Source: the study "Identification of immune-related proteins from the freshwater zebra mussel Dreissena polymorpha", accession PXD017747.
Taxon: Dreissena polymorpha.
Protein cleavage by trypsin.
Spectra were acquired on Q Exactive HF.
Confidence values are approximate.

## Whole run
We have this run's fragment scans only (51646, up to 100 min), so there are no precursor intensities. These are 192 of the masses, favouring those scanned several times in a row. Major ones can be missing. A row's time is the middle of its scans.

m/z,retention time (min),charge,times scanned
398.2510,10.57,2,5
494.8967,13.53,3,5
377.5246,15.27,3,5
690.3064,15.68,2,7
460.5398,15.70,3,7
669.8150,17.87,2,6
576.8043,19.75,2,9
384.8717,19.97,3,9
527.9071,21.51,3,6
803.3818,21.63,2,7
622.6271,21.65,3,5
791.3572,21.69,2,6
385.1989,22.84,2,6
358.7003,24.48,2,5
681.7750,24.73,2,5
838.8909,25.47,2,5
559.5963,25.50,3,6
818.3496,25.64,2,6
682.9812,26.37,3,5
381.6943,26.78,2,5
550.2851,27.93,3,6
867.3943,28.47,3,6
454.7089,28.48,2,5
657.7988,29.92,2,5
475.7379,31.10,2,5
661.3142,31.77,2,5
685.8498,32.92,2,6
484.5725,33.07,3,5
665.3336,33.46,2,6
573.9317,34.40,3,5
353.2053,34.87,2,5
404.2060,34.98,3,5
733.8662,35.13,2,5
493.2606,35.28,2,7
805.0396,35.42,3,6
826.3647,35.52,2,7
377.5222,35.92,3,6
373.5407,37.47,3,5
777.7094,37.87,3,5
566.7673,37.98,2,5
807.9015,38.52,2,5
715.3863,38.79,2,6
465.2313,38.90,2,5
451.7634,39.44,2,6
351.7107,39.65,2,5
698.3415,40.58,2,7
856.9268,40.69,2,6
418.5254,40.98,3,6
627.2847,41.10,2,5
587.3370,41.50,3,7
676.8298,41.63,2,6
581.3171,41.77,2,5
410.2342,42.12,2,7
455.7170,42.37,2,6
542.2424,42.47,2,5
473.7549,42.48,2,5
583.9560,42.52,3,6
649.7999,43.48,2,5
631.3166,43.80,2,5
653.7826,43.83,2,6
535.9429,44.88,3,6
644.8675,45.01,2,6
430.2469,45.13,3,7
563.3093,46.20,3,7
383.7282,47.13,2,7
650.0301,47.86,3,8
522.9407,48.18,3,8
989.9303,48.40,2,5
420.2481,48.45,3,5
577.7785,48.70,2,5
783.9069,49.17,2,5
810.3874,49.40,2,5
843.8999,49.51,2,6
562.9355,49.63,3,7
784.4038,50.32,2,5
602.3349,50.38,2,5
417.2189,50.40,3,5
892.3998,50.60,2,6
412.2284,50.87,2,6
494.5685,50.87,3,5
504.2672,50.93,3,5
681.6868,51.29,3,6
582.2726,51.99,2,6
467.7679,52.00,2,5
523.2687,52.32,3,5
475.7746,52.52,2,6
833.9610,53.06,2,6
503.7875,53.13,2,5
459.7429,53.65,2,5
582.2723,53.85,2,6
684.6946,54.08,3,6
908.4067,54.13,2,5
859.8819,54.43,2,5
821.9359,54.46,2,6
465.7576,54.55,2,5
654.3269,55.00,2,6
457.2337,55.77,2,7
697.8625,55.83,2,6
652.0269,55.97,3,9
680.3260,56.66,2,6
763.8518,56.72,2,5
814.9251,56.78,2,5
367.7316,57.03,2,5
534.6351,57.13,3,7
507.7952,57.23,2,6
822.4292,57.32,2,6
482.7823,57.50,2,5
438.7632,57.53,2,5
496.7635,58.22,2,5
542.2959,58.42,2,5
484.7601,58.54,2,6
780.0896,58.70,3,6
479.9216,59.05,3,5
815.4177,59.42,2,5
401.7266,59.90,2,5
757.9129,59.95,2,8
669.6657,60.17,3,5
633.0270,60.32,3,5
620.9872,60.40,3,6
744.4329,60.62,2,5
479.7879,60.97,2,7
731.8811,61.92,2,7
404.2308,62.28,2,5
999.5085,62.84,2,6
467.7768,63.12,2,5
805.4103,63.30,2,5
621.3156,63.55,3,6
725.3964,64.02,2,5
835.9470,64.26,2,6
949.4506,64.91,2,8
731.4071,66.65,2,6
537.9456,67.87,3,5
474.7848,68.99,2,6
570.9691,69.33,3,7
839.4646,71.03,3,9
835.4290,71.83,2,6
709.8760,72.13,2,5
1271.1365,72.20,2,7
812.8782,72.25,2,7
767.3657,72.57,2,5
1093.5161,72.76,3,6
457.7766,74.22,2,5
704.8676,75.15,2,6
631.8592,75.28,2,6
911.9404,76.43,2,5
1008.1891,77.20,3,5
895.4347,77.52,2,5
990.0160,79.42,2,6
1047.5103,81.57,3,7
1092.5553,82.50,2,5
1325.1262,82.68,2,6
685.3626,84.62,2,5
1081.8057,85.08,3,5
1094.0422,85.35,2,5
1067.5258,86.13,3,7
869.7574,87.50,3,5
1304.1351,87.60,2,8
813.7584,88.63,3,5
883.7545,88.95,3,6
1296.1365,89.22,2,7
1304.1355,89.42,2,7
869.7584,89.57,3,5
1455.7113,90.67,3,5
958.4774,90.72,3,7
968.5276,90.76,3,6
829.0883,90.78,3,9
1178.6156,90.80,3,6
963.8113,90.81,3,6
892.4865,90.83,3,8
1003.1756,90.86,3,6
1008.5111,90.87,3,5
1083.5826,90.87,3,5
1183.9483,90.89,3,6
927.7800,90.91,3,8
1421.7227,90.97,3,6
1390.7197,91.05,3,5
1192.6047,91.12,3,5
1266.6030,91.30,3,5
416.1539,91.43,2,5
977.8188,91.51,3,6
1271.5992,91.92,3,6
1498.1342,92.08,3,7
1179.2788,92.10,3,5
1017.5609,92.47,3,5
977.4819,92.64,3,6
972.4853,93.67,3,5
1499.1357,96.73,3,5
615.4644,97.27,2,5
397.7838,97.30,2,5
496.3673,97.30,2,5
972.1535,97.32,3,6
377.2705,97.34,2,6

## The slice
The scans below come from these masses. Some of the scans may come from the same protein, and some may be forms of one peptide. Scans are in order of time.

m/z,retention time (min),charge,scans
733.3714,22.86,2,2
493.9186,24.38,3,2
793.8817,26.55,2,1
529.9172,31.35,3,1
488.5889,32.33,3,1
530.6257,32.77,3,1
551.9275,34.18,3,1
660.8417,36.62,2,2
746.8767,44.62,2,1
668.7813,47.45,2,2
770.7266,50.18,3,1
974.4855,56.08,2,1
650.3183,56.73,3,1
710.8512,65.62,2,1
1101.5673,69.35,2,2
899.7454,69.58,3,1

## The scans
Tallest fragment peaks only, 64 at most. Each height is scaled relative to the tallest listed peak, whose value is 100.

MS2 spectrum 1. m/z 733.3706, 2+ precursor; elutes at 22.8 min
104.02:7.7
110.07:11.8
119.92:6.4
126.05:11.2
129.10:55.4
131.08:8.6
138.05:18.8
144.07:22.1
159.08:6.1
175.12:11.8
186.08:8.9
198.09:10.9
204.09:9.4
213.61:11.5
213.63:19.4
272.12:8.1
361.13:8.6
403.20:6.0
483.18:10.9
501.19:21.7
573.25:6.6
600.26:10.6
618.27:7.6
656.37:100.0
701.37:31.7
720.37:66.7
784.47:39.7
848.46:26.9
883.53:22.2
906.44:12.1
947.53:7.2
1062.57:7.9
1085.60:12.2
Likeliest peptide: GTGTSDVKPLTM[Oxidation]SR
Match confidence: strong, 90%
Other candidates: none
Source protein: a variant or close relative of Fibrinogen C-terminal domain-containing protein (DPMN_051349, A0A9D4CHP6)
Peaks accounted for: 656.37 is y6-CH4SO, 720.37 is y6, 784.47 is y7-CH4SO, 701.37 is precursor-CH4SO²⁺, 848.46 is y7, 883.53 is y8-CH4SO, 501.19 is b6-H2O, 1085.60 is y10-CH4SO, 175.12 is y1, 198.09 is b3-H2O, 600.26 is b7-H2O, 131.08 is a2, 1062.57 is y9, 618.27 is b7, 947.53 is y8, 159.08 is b2

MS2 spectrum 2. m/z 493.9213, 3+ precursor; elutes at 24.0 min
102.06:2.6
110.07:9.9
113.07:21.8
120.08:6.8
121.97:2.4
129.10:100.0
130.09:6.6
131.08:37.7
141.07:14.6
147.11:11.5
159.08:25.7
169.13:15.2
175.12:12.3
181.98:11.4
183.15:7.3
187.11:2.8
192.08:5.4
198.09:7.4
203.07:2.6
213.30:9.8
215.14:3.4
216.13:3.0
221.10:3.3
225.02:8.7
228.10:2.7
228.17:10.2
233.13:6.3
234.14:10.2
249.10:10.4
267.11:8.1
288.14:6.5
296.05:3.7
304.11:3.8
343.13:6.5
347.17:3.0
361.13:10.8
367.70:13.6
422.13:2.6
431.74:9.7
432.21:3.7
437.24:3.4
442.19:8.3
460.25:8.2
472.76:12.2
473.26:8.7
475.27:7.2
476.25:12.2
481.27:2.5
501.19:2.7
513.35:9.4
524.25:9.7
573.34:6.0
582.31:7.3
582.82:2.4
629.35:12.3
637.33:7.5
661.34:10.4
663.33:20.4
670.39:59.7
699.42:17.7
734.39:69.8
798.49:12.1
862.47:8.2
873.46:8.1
Likeliest peptide: GTGTSDVKPLTM[Oxidation]SR[Methyl]
Match confidence: weak, 50%
Other candidates: none
Source protein: a variant or close relative of Fibrinogen C-terminal domain-containing protein (DPMN_051349, A0A9D4CHP6), if the peptide is right
Peaks accounted for: 734.39 is y6, 670.39 is y6-CH4SO, 131.08 is a2, 159.08 is b2, 141.07 is b2-H2O, 367.70 is y6²⁺, 472.76 is y8-NH3²⁺, 361.13 is internal GTSD, 661.34 is y12²⁺, 524.25 is y4, 431.74 is y7²⁺, 460.25 is y4-CH4SO, 862.47 is y7, 637.33 is y5, 198.09 is b3-H2O, 582.31 is y10²⁺, 573.34 is y5-CH4SO, 304.11 is internal TSD, 501.19 is b6-H2O, 481.27 is y8²⁺

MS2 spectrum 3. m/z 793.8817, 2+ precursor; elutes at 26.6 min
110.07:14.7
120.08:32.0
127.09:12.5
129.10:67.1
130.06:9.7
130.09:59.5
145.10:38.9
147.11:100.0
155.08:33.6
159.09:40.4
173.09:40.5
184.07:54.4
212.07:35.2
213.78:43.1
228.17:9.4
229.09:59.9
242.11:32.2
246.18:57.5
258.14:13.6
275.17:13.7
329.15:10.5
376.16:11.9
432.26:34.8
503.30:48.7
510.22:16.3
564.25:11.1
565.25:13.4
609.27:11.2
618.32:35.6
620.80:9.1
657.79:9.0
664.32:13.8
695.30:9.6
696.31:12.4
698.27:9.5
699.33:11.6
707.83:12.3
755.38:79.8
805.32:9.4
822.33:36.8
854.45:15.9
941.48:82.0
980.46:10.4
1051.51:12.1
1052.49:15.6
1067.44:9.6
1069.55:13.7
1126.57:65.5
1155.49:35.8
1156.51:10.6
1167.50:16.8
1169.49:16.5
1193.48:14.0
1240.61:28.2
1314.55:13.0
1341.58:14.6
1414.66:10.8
Likeliest peptide: ATSSNGQSVHDAWVK
Match confidence: very strong, 99%
Other candidates: none
Source protein: Fibrinogen C-terminal domain-containing protein (DPMN_051349, A0A9D4CHP6)
Peaks accounted for: 147.11 is y1, 941.48 is y8, 755.38 is y6, 129.10 is y1-H2O, 1126.57 is y10, 130.09 is y1-NH3, 246.18 is y2, 503.30 is y4, 173.09 is b2, 159.09 is Imm-W, 145.10 is a2, 1155.49 is b12, 618.32 is y5, 432.26 is y3, 155.08 is b2-H2O, 242.11 is b3-H2O, 1240.61 is y11, 854.45 is y7, 110.07 is Imm-H, 1341.58 is b13, 664.32 is y12²⁺, 1069.55 is y9, 707.83 is y13²⁺, 699.33 is y13-NH3²⁺, 1414.66 is y13, 329.15 is b4-H2O, 1067.44 is b11-NH3, 228.17 is y2-H2O, 620.80 is y11²⁺

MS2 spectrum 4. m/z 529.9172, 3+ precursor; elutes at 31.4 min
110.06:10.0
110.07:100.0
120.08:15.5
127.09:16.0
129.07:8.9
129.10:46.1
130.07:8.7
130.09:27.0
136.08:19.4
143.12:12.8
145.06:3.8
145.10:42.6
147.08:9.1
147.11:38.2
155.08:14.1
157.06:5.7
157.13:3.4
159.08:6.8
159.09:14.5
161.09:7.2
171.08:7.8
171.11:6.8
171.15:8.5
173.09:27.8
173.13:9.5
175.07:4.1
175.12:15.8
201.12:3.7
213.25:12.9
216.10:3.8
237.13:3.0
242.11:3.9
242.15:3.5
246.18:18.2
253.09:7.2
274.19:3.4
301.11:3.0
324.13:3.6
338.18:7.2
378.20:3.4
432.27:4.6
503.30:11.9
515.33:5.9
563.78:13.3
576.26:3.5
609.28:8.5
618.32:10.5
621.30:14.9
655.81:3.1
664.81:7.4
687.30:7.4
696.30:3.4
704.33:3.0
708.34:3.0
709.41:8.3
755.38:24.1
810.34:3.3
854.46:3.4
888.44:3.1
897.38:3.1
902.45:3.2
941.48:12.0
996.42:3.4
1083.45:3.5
Against scan 3, the neutral mass is about 0.98 Da heavier. Shared peaks include scan 3's b2, y1, y2, y4, y5, y6, y7 and y8. Moved by the same mass, divided by the ion's charge: scan 3's y11²⁺ to 621.30, y12²⁺ to 664.81, y13²⁺ to 708.34.
Likeliest peptide: ATSSN[Deamidated]GQSVHDAWVK
Match confidence: very strong, 99%
Other candidates: none
Source protein: Fibrinogen C-terminal domain-containing protein (DPMN_051349, A0A9D4CHP6)
Peaks accounted for: 110.07 is Imm-H, 129.10 is y1-H2O, 145.10 is a2, 147.11 is y1, 173.09 is b2, 130.09 is y1-NH3, 755.38 is y6, 246.18 is y2, 621.30 is y11²⁺, 159.09 is Imm-W, 155.08 is b2-H2O, 563.78 is y10²⁺, 941.48 is y8, 503.30 is y4, 618.32 is y5, 147.08 is internal SS-CO, 664.81 is y12²⁺, 253.09 is internal HD, 157.06 is internal SS-H2O, 175.07 is internal SS, 242.11 is b3-H2O, 216.10 is internal QS, 324.13 is internal HDA, 378.20 is y6²⁺, 854.46 is y7, 655.81 is y12-H2O²⁺, 237.13 is internal VH, 708.34 is y13²⁺, 301.11 is internal N[Deamidated]GQ

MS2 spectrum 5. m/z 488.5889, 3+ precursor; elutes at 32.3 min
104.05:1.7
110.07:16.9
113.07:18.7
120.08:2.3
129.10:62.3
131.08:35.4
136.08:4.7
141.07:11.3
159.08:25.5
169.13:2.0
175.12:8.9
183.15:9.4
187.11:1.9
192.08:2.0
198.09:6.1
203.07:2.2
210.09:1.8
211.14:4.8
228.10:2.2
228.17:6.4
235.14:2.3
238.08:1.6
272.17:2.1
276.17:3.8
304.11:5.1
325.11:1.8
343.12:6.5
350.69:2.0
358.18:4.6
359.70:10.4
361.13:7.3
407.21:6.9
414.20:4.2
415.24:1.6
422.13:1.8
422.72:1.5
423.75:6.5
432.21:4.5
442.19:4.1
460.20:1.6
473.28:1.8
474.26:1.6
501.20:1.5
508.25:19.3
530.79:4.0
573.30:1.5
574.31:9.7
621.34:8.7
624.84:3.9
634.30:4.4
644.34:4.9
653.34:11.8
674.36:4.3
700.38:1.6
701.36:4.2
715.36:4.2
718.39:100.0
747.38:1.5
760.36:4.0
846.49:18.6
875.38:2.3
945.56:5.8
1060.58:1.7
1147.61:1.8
Compared with scan 1, the neutral mass is about 1.98 Da lighter. Shared peaks include that scan's b2. Shifted by that mass: scan 1's y6 to 718.39, y7 to 846.49, y8 to 945.56, y9 to 1060.58.
Likeliest peptide: GTGTSDVKPLTMSR[Methyl]
Match confidence: weak, 60%
Other candidates: none
Source protein: a variant or close relative of Fibrinogen C-terminal domain-containing protein (DPMN_051349, A0A9D4CHP6), if the peptide is right
Peaks accounted for: 718.39 is y6, 131.08 is a2, 159.08 is b2, 508.25 is y4, 846.49 is y7, 653.34 is y12²⁺, 141.07 is b2-H2O, 359.70 is y6²⁺, 574.31 is y10²⁺, 183.15 is internal PL-CO, 621.34 is y5, 361.13 is internal GTSD, 407.21 is y3, 423.75 is y7²⁺, 228.17 is internal VK, 198.09 is b3-H2O, 945.56 is y8, 304.11 is internal TSD, 644.34 is y12-H2O²⁺, 211.14 is internal PL, 701.36 is y6-NH3, 530.79 is y9²⁺, 624.84 is y11²⁺, 276.17 is y2, 203.07 is internal SD, 350.69 is y6-H2O²⁺, 473.28 is y8²⁺, 1147.61 is y10, 1060.58 is y9, 104.05 is Imm-M, 700.38 is y6-H2O, 501.20 is b6-H2O

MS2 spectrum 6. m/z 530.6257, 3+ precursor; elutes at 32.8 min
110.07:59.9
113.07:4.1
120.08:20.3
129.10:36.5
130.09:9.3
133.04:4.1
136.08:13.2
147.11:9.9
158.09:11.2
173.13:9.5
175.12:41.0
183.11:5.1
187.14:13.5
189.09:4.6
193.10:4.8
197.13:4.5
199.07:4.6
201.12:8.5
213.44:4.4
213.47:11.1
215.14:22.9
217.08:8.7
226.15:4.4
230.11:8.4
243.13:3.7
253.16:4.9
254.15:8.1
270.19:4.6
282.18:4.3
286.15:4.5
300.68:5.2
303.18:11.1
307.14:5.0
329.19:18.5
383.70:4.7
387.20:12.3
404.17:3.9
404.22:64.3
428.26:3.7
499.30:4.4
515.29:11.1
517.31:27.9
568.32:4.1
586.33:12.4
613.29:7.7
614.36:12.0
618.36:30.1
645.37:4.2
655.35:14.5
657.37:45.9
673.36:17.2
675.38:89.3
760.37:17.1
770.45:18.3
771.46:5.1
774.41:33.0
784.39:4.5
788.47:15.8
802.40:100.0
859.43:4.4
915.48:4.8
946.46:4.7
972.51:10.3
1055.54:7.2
Likeliest peptide: LRQTSSELGTITQR
Match confidence: very strong, 99%
Other candidates: none
Source protein: Fibrinogen C-terminal domain-containing protein (DPMN_051349, A0A9D4CHP6)
Peaks accounted for: 802.40 is b7, 675.38 is y6, 404.22 is y3, 657.37 is y6-H2O, 175.12 is y1, 774.41 is a7, 618.36 is y5, 517.31 is y4, 215.14 is internal TI, 329.19 is y6-H2O²⁺, 770.45 is y7-H2O, 673.36 is b6, 788.47 is y7, 655.35 is b6-H2O, 187.14 is internal TI-CO, 586.33 is b5, 387.20 is y3-NH3, 158.09 is y1-NH3, 303.18 is y2, 972.51 is b9, 217.08 is internal SE, 230.11 is internal QT, 1055.54 is b10-H2O, 300.68 is y5-H2O²⁺, 253.16 is b2-NH3, 915.48 is b8, 189.09 is internal TS, 270.19 is b2, 199.07 is internal SE-H2O, 197.13 is internal TI-H2O, 784.39 is b7-H2O, 286.15 is y2-NH3, 499.30 is b4, 645.37 is a6, 568.32 is b5-H2O, 243.13 is internal EL

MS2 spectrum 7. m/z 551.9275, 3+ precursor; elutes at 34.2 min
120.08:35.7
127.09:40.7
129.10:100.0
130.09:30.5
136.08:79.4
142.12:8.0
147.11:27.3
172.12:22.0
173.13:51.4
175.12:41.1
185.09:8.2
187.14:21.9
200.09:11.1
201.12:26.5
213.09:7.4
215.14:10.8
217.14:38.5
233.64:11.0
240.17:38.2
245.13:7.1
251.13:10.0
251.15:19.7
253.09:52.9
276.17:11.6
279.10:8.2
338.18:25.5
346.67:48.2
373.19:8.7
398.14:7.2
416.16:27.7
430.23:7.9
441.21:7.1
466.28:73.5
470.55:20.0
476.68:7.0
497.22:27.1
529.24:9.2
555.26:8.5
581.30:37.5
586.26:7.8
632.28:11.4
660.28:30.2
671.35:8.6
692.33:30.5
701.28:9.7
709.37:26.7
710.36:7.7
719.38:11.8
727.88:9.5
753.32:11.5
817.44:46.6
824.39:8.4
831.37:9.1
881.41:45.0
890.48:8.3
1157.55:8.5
Likeliest peptide: MLHDYIGDQDYRK
Match confidence: very strong, 99%
Other candidates: none
Source protein: Aminopeptidase (DPMN_188354, A0A9D4DQQ9)
Peaks accounted for: 129.10 is y1-H2O, 136.08 is Imm-Y, 466.28 is y3, 253.09 is internal HD, 346.67 is y5-NH3²⁺, 881.41 is y7, 217.14 is a2, 581.30 is y4, 130.09 is y1-NH3, 692.33 is y5-NH3, 660.28 is b5, 416.16 is internal HDY, 147.11 is y1, 497.22 is b4, 709.37 is y5, 470.55 is y11³⁺, 251.15 is internal LH, 632.28 is a5, 233.64 is y3²⁺, 529.24 is internal LHDY, 1157.55 is y9, 824.39 is y6, 279.10 is internal DY, 245.13 is b2, 441.21 is y7²⁺

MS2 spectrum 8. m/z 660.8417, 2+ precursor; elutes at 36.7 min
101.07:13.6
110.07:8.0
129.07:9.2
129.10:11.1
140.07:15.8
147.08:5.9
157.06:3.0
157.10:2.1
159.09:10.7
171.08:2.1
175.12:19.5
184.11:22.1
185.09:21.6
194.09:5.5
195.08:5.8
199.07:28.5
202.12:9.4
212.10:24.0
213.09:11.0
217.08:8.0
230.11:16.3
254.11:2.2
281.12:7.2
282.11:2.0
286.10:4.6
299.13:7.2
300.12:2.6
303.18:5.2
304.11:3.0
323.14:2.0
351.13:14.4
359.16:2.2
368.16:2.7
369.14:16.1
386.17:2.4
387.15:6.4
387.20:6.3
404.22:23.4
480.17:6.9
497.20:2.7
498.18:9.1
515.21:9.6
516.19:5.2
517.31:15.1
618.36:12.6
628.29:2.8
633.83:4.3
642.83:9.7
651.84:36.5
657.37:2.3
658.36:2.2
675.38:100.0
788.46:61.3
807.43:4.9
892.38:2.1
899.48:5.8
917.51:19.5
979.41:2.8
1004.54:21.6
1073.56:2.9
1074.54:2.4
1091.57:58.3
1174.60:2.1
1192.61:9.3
Compared with scan 6, the neutral mass is about 269.19 Da lighter. The peaks in common include scan 6's y1, y2, y3, y4, y5, y6 and y7. Moved by the same mass: that scan's b4 to 230.11 (b2 here).
Likeliest peptide: QTSSELGTITQR
Match confidence: very strong, 99%
Other candidates: none
Source protein: Fibrinogen C-terminal domain-containing protein (DPMN_051349, A0A9D4CHP6)
Peaks accounted for: 675.38 is y6, 788.46 is y7, 1091.57 is y10, 651.84 is precursor-H2O²⁺, 199.07 is internal SE-H2O, 212.10 is b2-H2O, 404.22 is y3, 1004.54 is y9, 917.51 is y8, 175.12 is y1, 230.11 is b2, 517.31 is y4, 101.07 is a1, 618.36 is y5, 213.09 is b2-NH3, 515.21 is b5-H2O, 202.12 is a2, 1192.61 is y11, 217.08 is internal SE, 299.13 is b3-H2O, 387.15 is b4-NH3, 387.20 is y3-NH3, 303.18 is y2, 516.19 is b5-NH3, 286.10 is internal SSE-H2O, 304.11 is internal SSE, 1073.56 is y10-H2O, 628.29 is b6-H2O, 300.12 is b3-NH3, 1074.54 is y10-NH3, 386.17 is b4-H2O, 657.37 is y6-H2O, 658.36 is y6-NH3, 1174.60 is y11-H2O

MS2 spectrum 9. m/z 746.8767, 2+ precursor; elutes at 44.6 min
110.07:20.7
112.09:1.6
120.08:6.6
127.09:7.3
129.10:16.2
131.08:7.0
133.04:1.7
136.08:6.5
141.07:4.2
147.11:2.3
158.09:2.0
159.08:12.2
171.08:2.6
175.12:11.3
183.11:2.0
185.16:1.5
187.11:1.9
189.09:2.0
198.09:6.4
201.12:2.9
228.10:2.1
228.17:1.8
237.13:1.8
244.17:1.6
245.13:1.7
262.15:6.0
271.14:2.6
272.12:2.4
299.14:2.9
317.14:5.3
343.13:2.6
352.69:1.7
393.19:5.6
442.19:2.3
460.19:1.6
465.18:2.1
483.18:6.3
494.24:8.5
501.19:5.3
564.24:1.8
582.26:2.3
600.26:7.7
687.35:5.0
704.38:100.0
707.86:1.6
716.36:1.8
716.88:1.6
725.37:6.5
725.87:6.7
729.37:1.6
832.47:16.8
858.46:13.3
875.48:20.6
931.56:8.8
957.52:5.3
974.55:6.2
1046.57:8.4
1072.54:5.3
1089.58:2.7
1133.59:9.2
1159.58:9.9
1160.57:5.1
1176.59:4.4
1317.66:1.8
Relative to scan 1, this peptide measures about 27.01 Da heavier. Shared peaks include scan 1's b2 and y1. Shifted by that mass: scan 1's y7 to 875.48, y8 to 974.55, y9 to 1089.58.
Likeliest peptide: GTGTSDVK[Carbamyl]PLTMSR
Match confidence: strong, 90%
Other candidates: none
Source protein: a variant or close relative of Fibrinogen C-terminal domain-containing protein (DPMN_051349, A0A9D4CHP6)
Peaks accounted for: 704.38 is y6, 875.48 is y7, 858.46 is y7-NH3, 159.08 is b2, 175.12 is y1, 1159.58 is y10-NH3, 494.24 is y4, 600.26 is b7-H2O, 131.08 is a2, 198.09 is b3-H2O, 974.55 is y8, 262.15 is y2, 393.19 is y3, 1072.54 is y9-NH3, 957.52 is y8-NH3, 501.19 is b6-H2O, 317.14 is b4, 687.35 is y6-NH3, 1176.59 is y10, 141.07 is b2-H2O, 299.14 is b4-H2O, 1089.58 is y9, 171.08 is internal TS-H2O, 158.09 is y1-NH3, 189.09 is internal TS, 1317.66 is y12-NH3, 245.13 is y2-NH3, 112.09 is Imm-R-NH3

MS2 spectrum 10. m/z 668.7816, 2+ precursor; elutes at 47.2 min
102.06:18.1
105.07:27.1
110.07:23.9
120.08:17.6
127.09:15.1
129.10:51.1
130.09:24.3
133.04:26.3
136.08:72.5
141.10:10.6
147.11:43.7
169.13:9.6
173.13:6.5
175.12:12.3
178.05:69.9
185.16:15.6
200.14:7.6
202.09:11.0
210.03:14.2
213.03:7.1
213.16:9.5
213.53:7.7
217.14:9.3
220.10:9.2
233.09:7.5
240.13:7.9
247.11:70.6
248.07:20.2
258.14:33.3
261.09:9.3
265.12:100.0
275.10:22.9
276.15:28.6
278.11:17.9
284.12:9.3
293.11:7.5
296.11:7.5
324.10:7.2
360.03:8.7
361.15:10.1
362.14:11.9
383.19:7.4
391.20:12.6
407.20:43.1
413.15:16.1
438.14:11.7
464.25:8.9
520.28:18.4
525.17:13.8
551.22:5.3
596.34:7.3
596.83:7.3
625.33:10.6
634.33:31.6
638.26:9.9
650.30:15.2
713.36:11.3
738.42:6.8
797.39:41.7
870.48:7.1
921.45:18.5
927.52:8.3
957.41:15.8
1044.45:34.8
Likeliest peptide: EYSC[Carbamidomethyl]YNLMEK
Match confidence: very strong, 99%
Other candidates: none
Source protein: Fibrinogen C-terminal domain-containing protein (DPMN_051349, A0A9D4CHP6)
Peaks accounted for: 265.12 is a2, 136.08 is Imm-Y, 129.10 is y1-H2O, 147.11 is y1, 407.20 is y3, 797.39 is y6, 1044.45 is y8, 258.14 is y2-H2O, 634.33 is y5, 276.15 is y2, 133.04 is Imm-C(cam), 130.09 is y1-NH3, 275.10 is b2-H2O, 248.07 is internal SC[Carbamidomethyl], 520.28 is y4, 102.06 is a1, 278.11 is internal YN, 957.41 is y7, 525.17 is internal SC[Carbamidomethyl]YN, 391.20 is internal YNL, 362.14 is b3-H2O, 438.14 is internal C[Carbamidomethyl]YN, 261.09 is internal ME, 293.11 is b2, 296.11 is internal C[Carbamidomethyl]Y-CO, 233.09 is internal ME-CO, 324.10 is internal C[Carbamidomethyl]Y

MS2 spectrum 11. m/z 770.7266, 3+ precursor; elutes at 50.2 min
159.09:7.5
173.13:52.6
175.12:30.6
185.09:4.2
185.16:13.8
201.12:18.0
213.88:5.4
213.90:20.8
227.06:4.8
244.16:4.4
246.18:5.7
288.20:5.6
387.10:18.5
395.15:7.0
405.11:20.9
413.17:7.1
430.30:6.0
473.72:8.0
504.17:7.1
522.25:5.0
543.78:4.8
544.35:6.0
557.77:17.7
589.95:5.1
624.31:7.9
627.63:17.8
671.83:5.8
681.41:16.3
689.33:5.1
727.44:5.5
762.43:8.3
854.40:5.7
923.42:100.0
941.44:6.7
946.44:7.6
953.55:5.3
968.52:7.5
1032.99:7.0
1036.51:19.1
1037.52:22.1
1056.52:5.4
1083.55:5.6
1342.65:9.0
Likeliest peptide: SLSSHYRDPALDTWHNLAVK
Match confidence: very strong, 99%
Other candidates: none
Source protein: Fibrinogen C-terminal domain-containing protein (DPMN_051349, A0A9D4CHP6)
Peaks accounted for: 173.13 is a2, 201.12 is b2, 557.77 is b10²⁺, 681.41 is y6, 473.72 is b8²⁺, 946.44 is b8, 159.09 is Imm-W, 1032.99 is b18²⁺, 544.35 is y5, 430.30 is y4, 671.83 is b12²⁺, 246.18 is y2, 1083.55 is y9, 522.25 is b9²⁺

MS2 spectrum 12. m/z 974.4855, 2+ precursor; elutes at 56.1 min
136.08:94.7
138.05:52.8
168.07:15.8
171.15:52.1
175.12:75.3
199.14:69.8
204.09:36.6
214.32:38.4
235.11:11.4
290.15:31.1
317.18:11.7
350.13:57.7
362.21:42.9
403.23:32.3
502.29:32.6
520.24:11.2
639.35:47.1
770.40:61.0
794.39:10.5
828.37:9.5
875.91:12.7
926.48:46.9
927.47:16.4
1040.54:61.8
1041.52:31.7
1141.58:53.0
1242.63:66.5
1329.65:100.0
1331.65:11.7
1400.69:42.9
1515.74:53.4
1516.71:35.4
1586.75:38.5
Likeliest peptide: VVYADASTTNGVMHVIDR
Match confidence: very strong, 99%
Other candidates: none
Source protein: FAS1 domain-containing protein (DPMN_120420, A0A9D4GN94)
Peaks accounted for: 1329.65 is y12, 136.08 is Imm-Y, 175.12 is y1, 199.14 is b2, 1242.63 is y11, 1040.54 is y9, 770.40 is y6, 350.13 is internal YAD, 1515.74 is y14, 1141.58 is y10, 171.15 is a2, 639.35 is y5, 926.48 is y8, 1400.69 is y13, 362.21 is b3, 1586.75 is y15, 502.29 is y4, 403.23 is y3, 290.15 is y2, 235.11 is internal YA

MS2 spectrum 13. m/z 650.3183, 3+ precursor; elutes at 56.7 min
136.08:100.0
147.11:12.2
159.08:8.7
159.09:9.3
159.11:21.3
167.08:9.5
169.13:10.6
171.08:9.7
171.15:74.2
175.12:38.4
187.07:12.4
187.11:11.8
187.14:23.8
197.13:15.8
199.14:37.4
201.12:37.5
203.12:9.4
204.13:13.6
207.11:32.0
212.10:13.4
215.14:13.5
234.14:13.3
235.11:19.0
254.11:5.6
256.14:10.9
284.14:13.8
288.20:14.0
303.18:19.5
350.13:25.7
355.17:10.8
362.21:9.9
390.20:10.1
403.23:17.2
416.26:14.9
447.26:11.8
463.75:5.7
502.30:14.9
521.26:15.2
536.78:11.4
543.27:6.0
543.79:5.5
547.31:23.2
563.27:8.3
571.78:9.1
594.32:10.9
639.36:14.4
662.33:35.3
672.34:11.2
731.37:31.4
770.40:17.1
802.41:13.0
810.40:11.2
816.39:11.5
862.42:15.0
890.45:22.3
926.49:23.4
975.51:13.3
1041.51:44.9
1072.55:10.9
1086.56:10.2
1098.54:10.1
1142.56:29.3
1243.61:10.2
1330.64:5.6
Against scan 12, this peptide measures about 0.98 Da heavier. Shared peaks include scan 12's b2, b3, y1, y3, y4, y5, y6 and y8. Moved by the same mass: that scan's y9 to 1041.51, y10 to 1142.56, y11 to 1243.61, y12 to 1330.64.
Likeliest peptide: VVYADASTTN[Deamidated]GVMHVIDR
Match confidence: very strong, 99%
Other candidates: none
Source protein: FAS1 domain-containing protein (DPMN_120420, A0A9D4GN94)
Peaks accounted for: 136.08 is Imm-Y, 171.15 is a2, 1041.51 is y9, 175.12 is y1, 199.14 is b2, 207.11 is internal YA-CO, 1142.56 is y10, 350.13 is internal YAD, 926.49 is y8, 235.11 is internal YA, 403.23 is y3, 770.40 is y6, 521.26 is y9²⁺, 502.30 is y4, 639.36 is y5, 187.07 is internal AD, 1243.61 is y11, 362.21 is b3, 571.78 is y10²⁺, 159.08 is internal AS, 563.27 is y10-NH3²⁺, 463.75 is y8²⁺, 1330.64 is y12

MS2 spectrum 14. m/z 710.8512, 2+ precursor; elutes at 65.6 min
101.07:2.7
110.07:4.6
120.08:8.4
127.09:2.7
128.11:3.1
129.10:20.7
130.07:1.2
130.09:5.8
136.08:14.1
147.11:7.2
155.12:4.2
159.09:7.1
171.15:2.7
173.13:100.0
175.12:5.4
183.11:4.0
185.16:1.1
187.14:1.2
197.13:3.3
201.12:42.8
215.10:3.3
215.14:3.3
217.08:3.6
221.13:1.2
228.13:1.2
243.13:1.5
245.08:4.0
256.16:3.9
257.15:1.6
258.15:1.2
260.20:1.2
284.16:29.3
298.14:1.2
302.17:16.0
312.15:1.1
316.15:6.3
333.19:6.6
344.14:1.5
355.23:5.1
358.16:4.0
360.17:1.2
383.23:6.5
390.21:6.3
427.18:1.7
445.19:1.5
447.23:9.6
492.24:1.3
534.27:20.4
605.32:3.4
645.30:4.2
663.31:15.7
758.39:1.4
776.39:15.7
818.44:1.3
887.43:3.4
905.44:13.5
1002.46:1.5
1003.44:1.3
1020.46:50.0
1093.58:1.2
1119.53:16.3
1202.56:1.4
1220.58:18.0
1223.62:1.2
Likeliest peptide: SLTVDELESGGWK
Match confidence: very strong, 99%
Other candidates: none
Source protein: Fibrinogen C-terminal domain-containing protein (DPMN_051349, A0A9D4CHP6)
Peaks accounted for: 173.13 is a2, 1020.46 is y9, 201.12 is b2, 284.16 is b3-H2O, 129.10 is y1-H2O, 534.27 is y5, 1220.58 is y11, 1119.53 is y10, 302.17 is b3, 663.31 is y6, 776.39 is y7, 905.44 is y8, 447.23 is y4, 147.11 is y1, 159.09 is Imm-W, 333.19 is y2, 383.23 is b4-H2O, 390.21 is y3, 316.15 is internal TVD, 130.09 is y1-NH3, 245.08 is internal DE, 358.16 is internal DEL, 183.11 is b2-H2O, 217.08 is internal ES, 215.10 is internal VD, 197.13 is internal LT-H2O, 215.14 is internal LT, 243.13 is internal EL, 445.19 is internal TVDE, 1002.46 is y9-H2O, 344.14 is internal VDE, 1202.56 is y11-H2O, 758.39 is b7, 1003.44 is y9-NH3, 187.14 is internal LT-CO, 298.14 is internal TVD-H2O

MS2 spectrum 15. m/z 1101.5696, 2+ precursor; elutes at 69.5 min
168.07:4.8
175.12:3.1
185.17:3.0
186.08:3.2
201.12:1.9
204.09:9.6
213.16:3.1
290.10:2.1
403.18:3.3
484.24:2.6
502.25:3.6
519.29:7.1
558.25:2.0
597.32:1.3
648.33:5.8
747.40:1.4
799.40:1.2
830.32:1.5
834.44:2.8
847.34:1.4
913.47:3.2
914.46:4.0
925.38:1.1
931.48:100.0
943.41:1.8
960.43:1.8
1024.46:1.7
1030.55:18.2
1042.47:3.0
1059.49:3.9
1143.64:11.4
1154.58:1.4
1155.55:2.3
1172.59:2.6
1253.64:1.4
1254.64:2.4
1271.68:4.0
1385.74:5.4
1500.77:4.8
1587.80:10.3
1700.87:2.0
Likeliest peptide: VLSSDLSDNQLVPSVEGSSIR
Match confidence: very strong, 99%
Other candidates: none
Source protein: FAS1 domain-containing protein (DPMN_120420, A0A9D4GN94)
Peaks accounted for: 931.48 is y9, 1030.55 is y10, 1143.64 is y11, 1587.80 is y15, 519.29 is y5, 648.33 is y6, 1385.74 is y13, 1500.77 is y14, 914.46 is y9-NH3, 1059.49 is b10, 502.25 is b5, 403.18 is internal LSSD, 913.47 is y9-H2O, 175.12 is y1, 213.16 is b2, 1042.47 is b10-NH3, 185.17 is a2, 834.44 is y8, 484.24 is b5-H2O, 1172.59 is b11, 1155.55 is b11-NH3, 290.10 is internal SSD, 201.12 is internal LS, 1154.58 is b11-H2O, 747.40 is y7, 1253.64 is b12-H2O, 597.32 is b6-H2O

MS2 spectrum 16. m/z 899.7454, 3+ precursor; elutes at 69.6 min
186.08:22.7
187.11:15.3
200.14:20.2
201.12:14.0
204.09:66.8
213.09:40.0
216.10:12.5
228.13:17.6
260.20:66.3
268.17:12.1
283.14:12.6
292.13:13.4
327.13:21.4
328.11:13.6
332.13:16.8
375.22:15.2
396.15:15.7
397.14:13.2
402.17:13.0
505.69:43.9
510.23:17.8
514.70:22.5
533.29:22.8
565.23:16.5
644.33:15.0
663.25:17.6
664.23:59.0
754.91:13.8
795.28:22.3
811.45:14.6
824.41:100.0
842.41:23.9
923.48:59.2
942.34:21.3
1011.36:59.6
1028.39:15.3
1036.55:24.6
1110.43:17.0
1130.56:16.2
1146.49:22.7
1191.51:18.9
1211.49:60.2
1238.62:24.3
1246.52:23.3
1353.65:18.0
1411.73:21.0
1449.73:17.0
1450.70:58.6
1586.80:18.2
Likeliest peptide: unknown
Some peaks fit a peptide that may have been co-isolated: QDGGGEHMFSVTPDNSLVYQSADLK [z=3] - 260.20 is y2, 375.22 is y3, 533.29 is y5, 824.41 is y7, 1246.52 is b12, 1449.73 is y13

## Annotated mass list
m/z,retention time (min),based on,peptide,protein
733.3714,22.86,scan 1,GTGTSDVKPLTM[Oxidation]SR,a variant or close relative of Fibrinogen C-terminal domain-containing protein (A0A9D4CHP6)
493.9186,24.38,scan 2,GTGTSDVKPLTM[Oxidation]SR[Methyl] (only a guess),"a variant or close relative of Fibrinogen C-terminal domain-containing protein (A0A9D4CHP6), if the peptide is right"
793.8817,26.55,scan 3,ATSSNGQSVHDAWVK,Fibrinogen C-terminal domain-containing protein (A0A9D4CHP6)
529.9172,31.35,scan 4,ATSSN[Deamidated]GQSVHDAWVK,Fibrinogen C-terminal domain-containing protein (A0A9D4CHP6)
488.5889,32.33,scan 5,GTGTSDVKPLTMSR[Methyl] (uncertain),"a variant or close relative of Fibrinogen C-terminal domain-containing protein (A0A9D4CHP6), if the peptide is right"
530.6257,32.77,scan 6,LRQTSSELGTITQR,Fibrinogen C-terminal domain-containing protein (A0A9D4CHP6)
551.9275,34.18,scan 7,MLHDYIGDQDYRK,Aminopeptidase (A0A9D4DQQ9)
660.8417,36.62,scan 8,QTSSELGTITQR,Fibrinogen C-terminal domain-containing protein (A0A9D4CHP6)
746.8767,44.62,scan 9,GTGTSDVK[Carbamyl]PLTMSR,a variant or close relative of Fibrinogen C-terminal domain-containing protein (A0A9D4CHP6)
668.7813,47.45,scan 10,EYSC[Carbamidomethyl]YNLMEK,Fibrinogen C-terminal domain-containing protein (A0A9D4CHP6)
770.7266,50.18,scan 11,SLSSHYRDPALDTWHNLAVK,Fibrinogen C-terminal domain-containing protein (A0A9D4CHP6)
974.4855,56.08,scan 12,VVYADASTTNGVMHVIDR,FAS1 domain-containing protein (A0A9D4GN94)
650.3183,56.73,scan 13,VVYADASTTN[Deamidated]GVMHVIDR,FAS1 domain-containing protein (A0A9D4GN94)
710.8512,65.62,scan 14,SLTVDELESGGWK,Fibrinogen C-terminal domain-containing protein (A0A9D4CHP6)
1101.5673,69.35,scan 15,VLSSDLSDNQLVPSVEGSSIR,FAS1 domain-containing protein (A0A9D4GN94)
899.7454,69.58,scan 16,unknown,-

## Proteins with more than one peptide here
- Scans 1, 3, 4, 6, 8, 9, 10, 11 and 14: 7 peptides of Fibrinogen C-terminal domain-containing protein (DPMN_051349, A0A9D4CHP6) or of its close relatives. Scans 2 and 5 may belong here too.
- Scans 12, 13 and 15: 2 peptides of FAS1 domain-containing protein (DPMN_120420, A0A9D4GN94). These scans cover residues 119-139 and 290-307 of its 345 residues.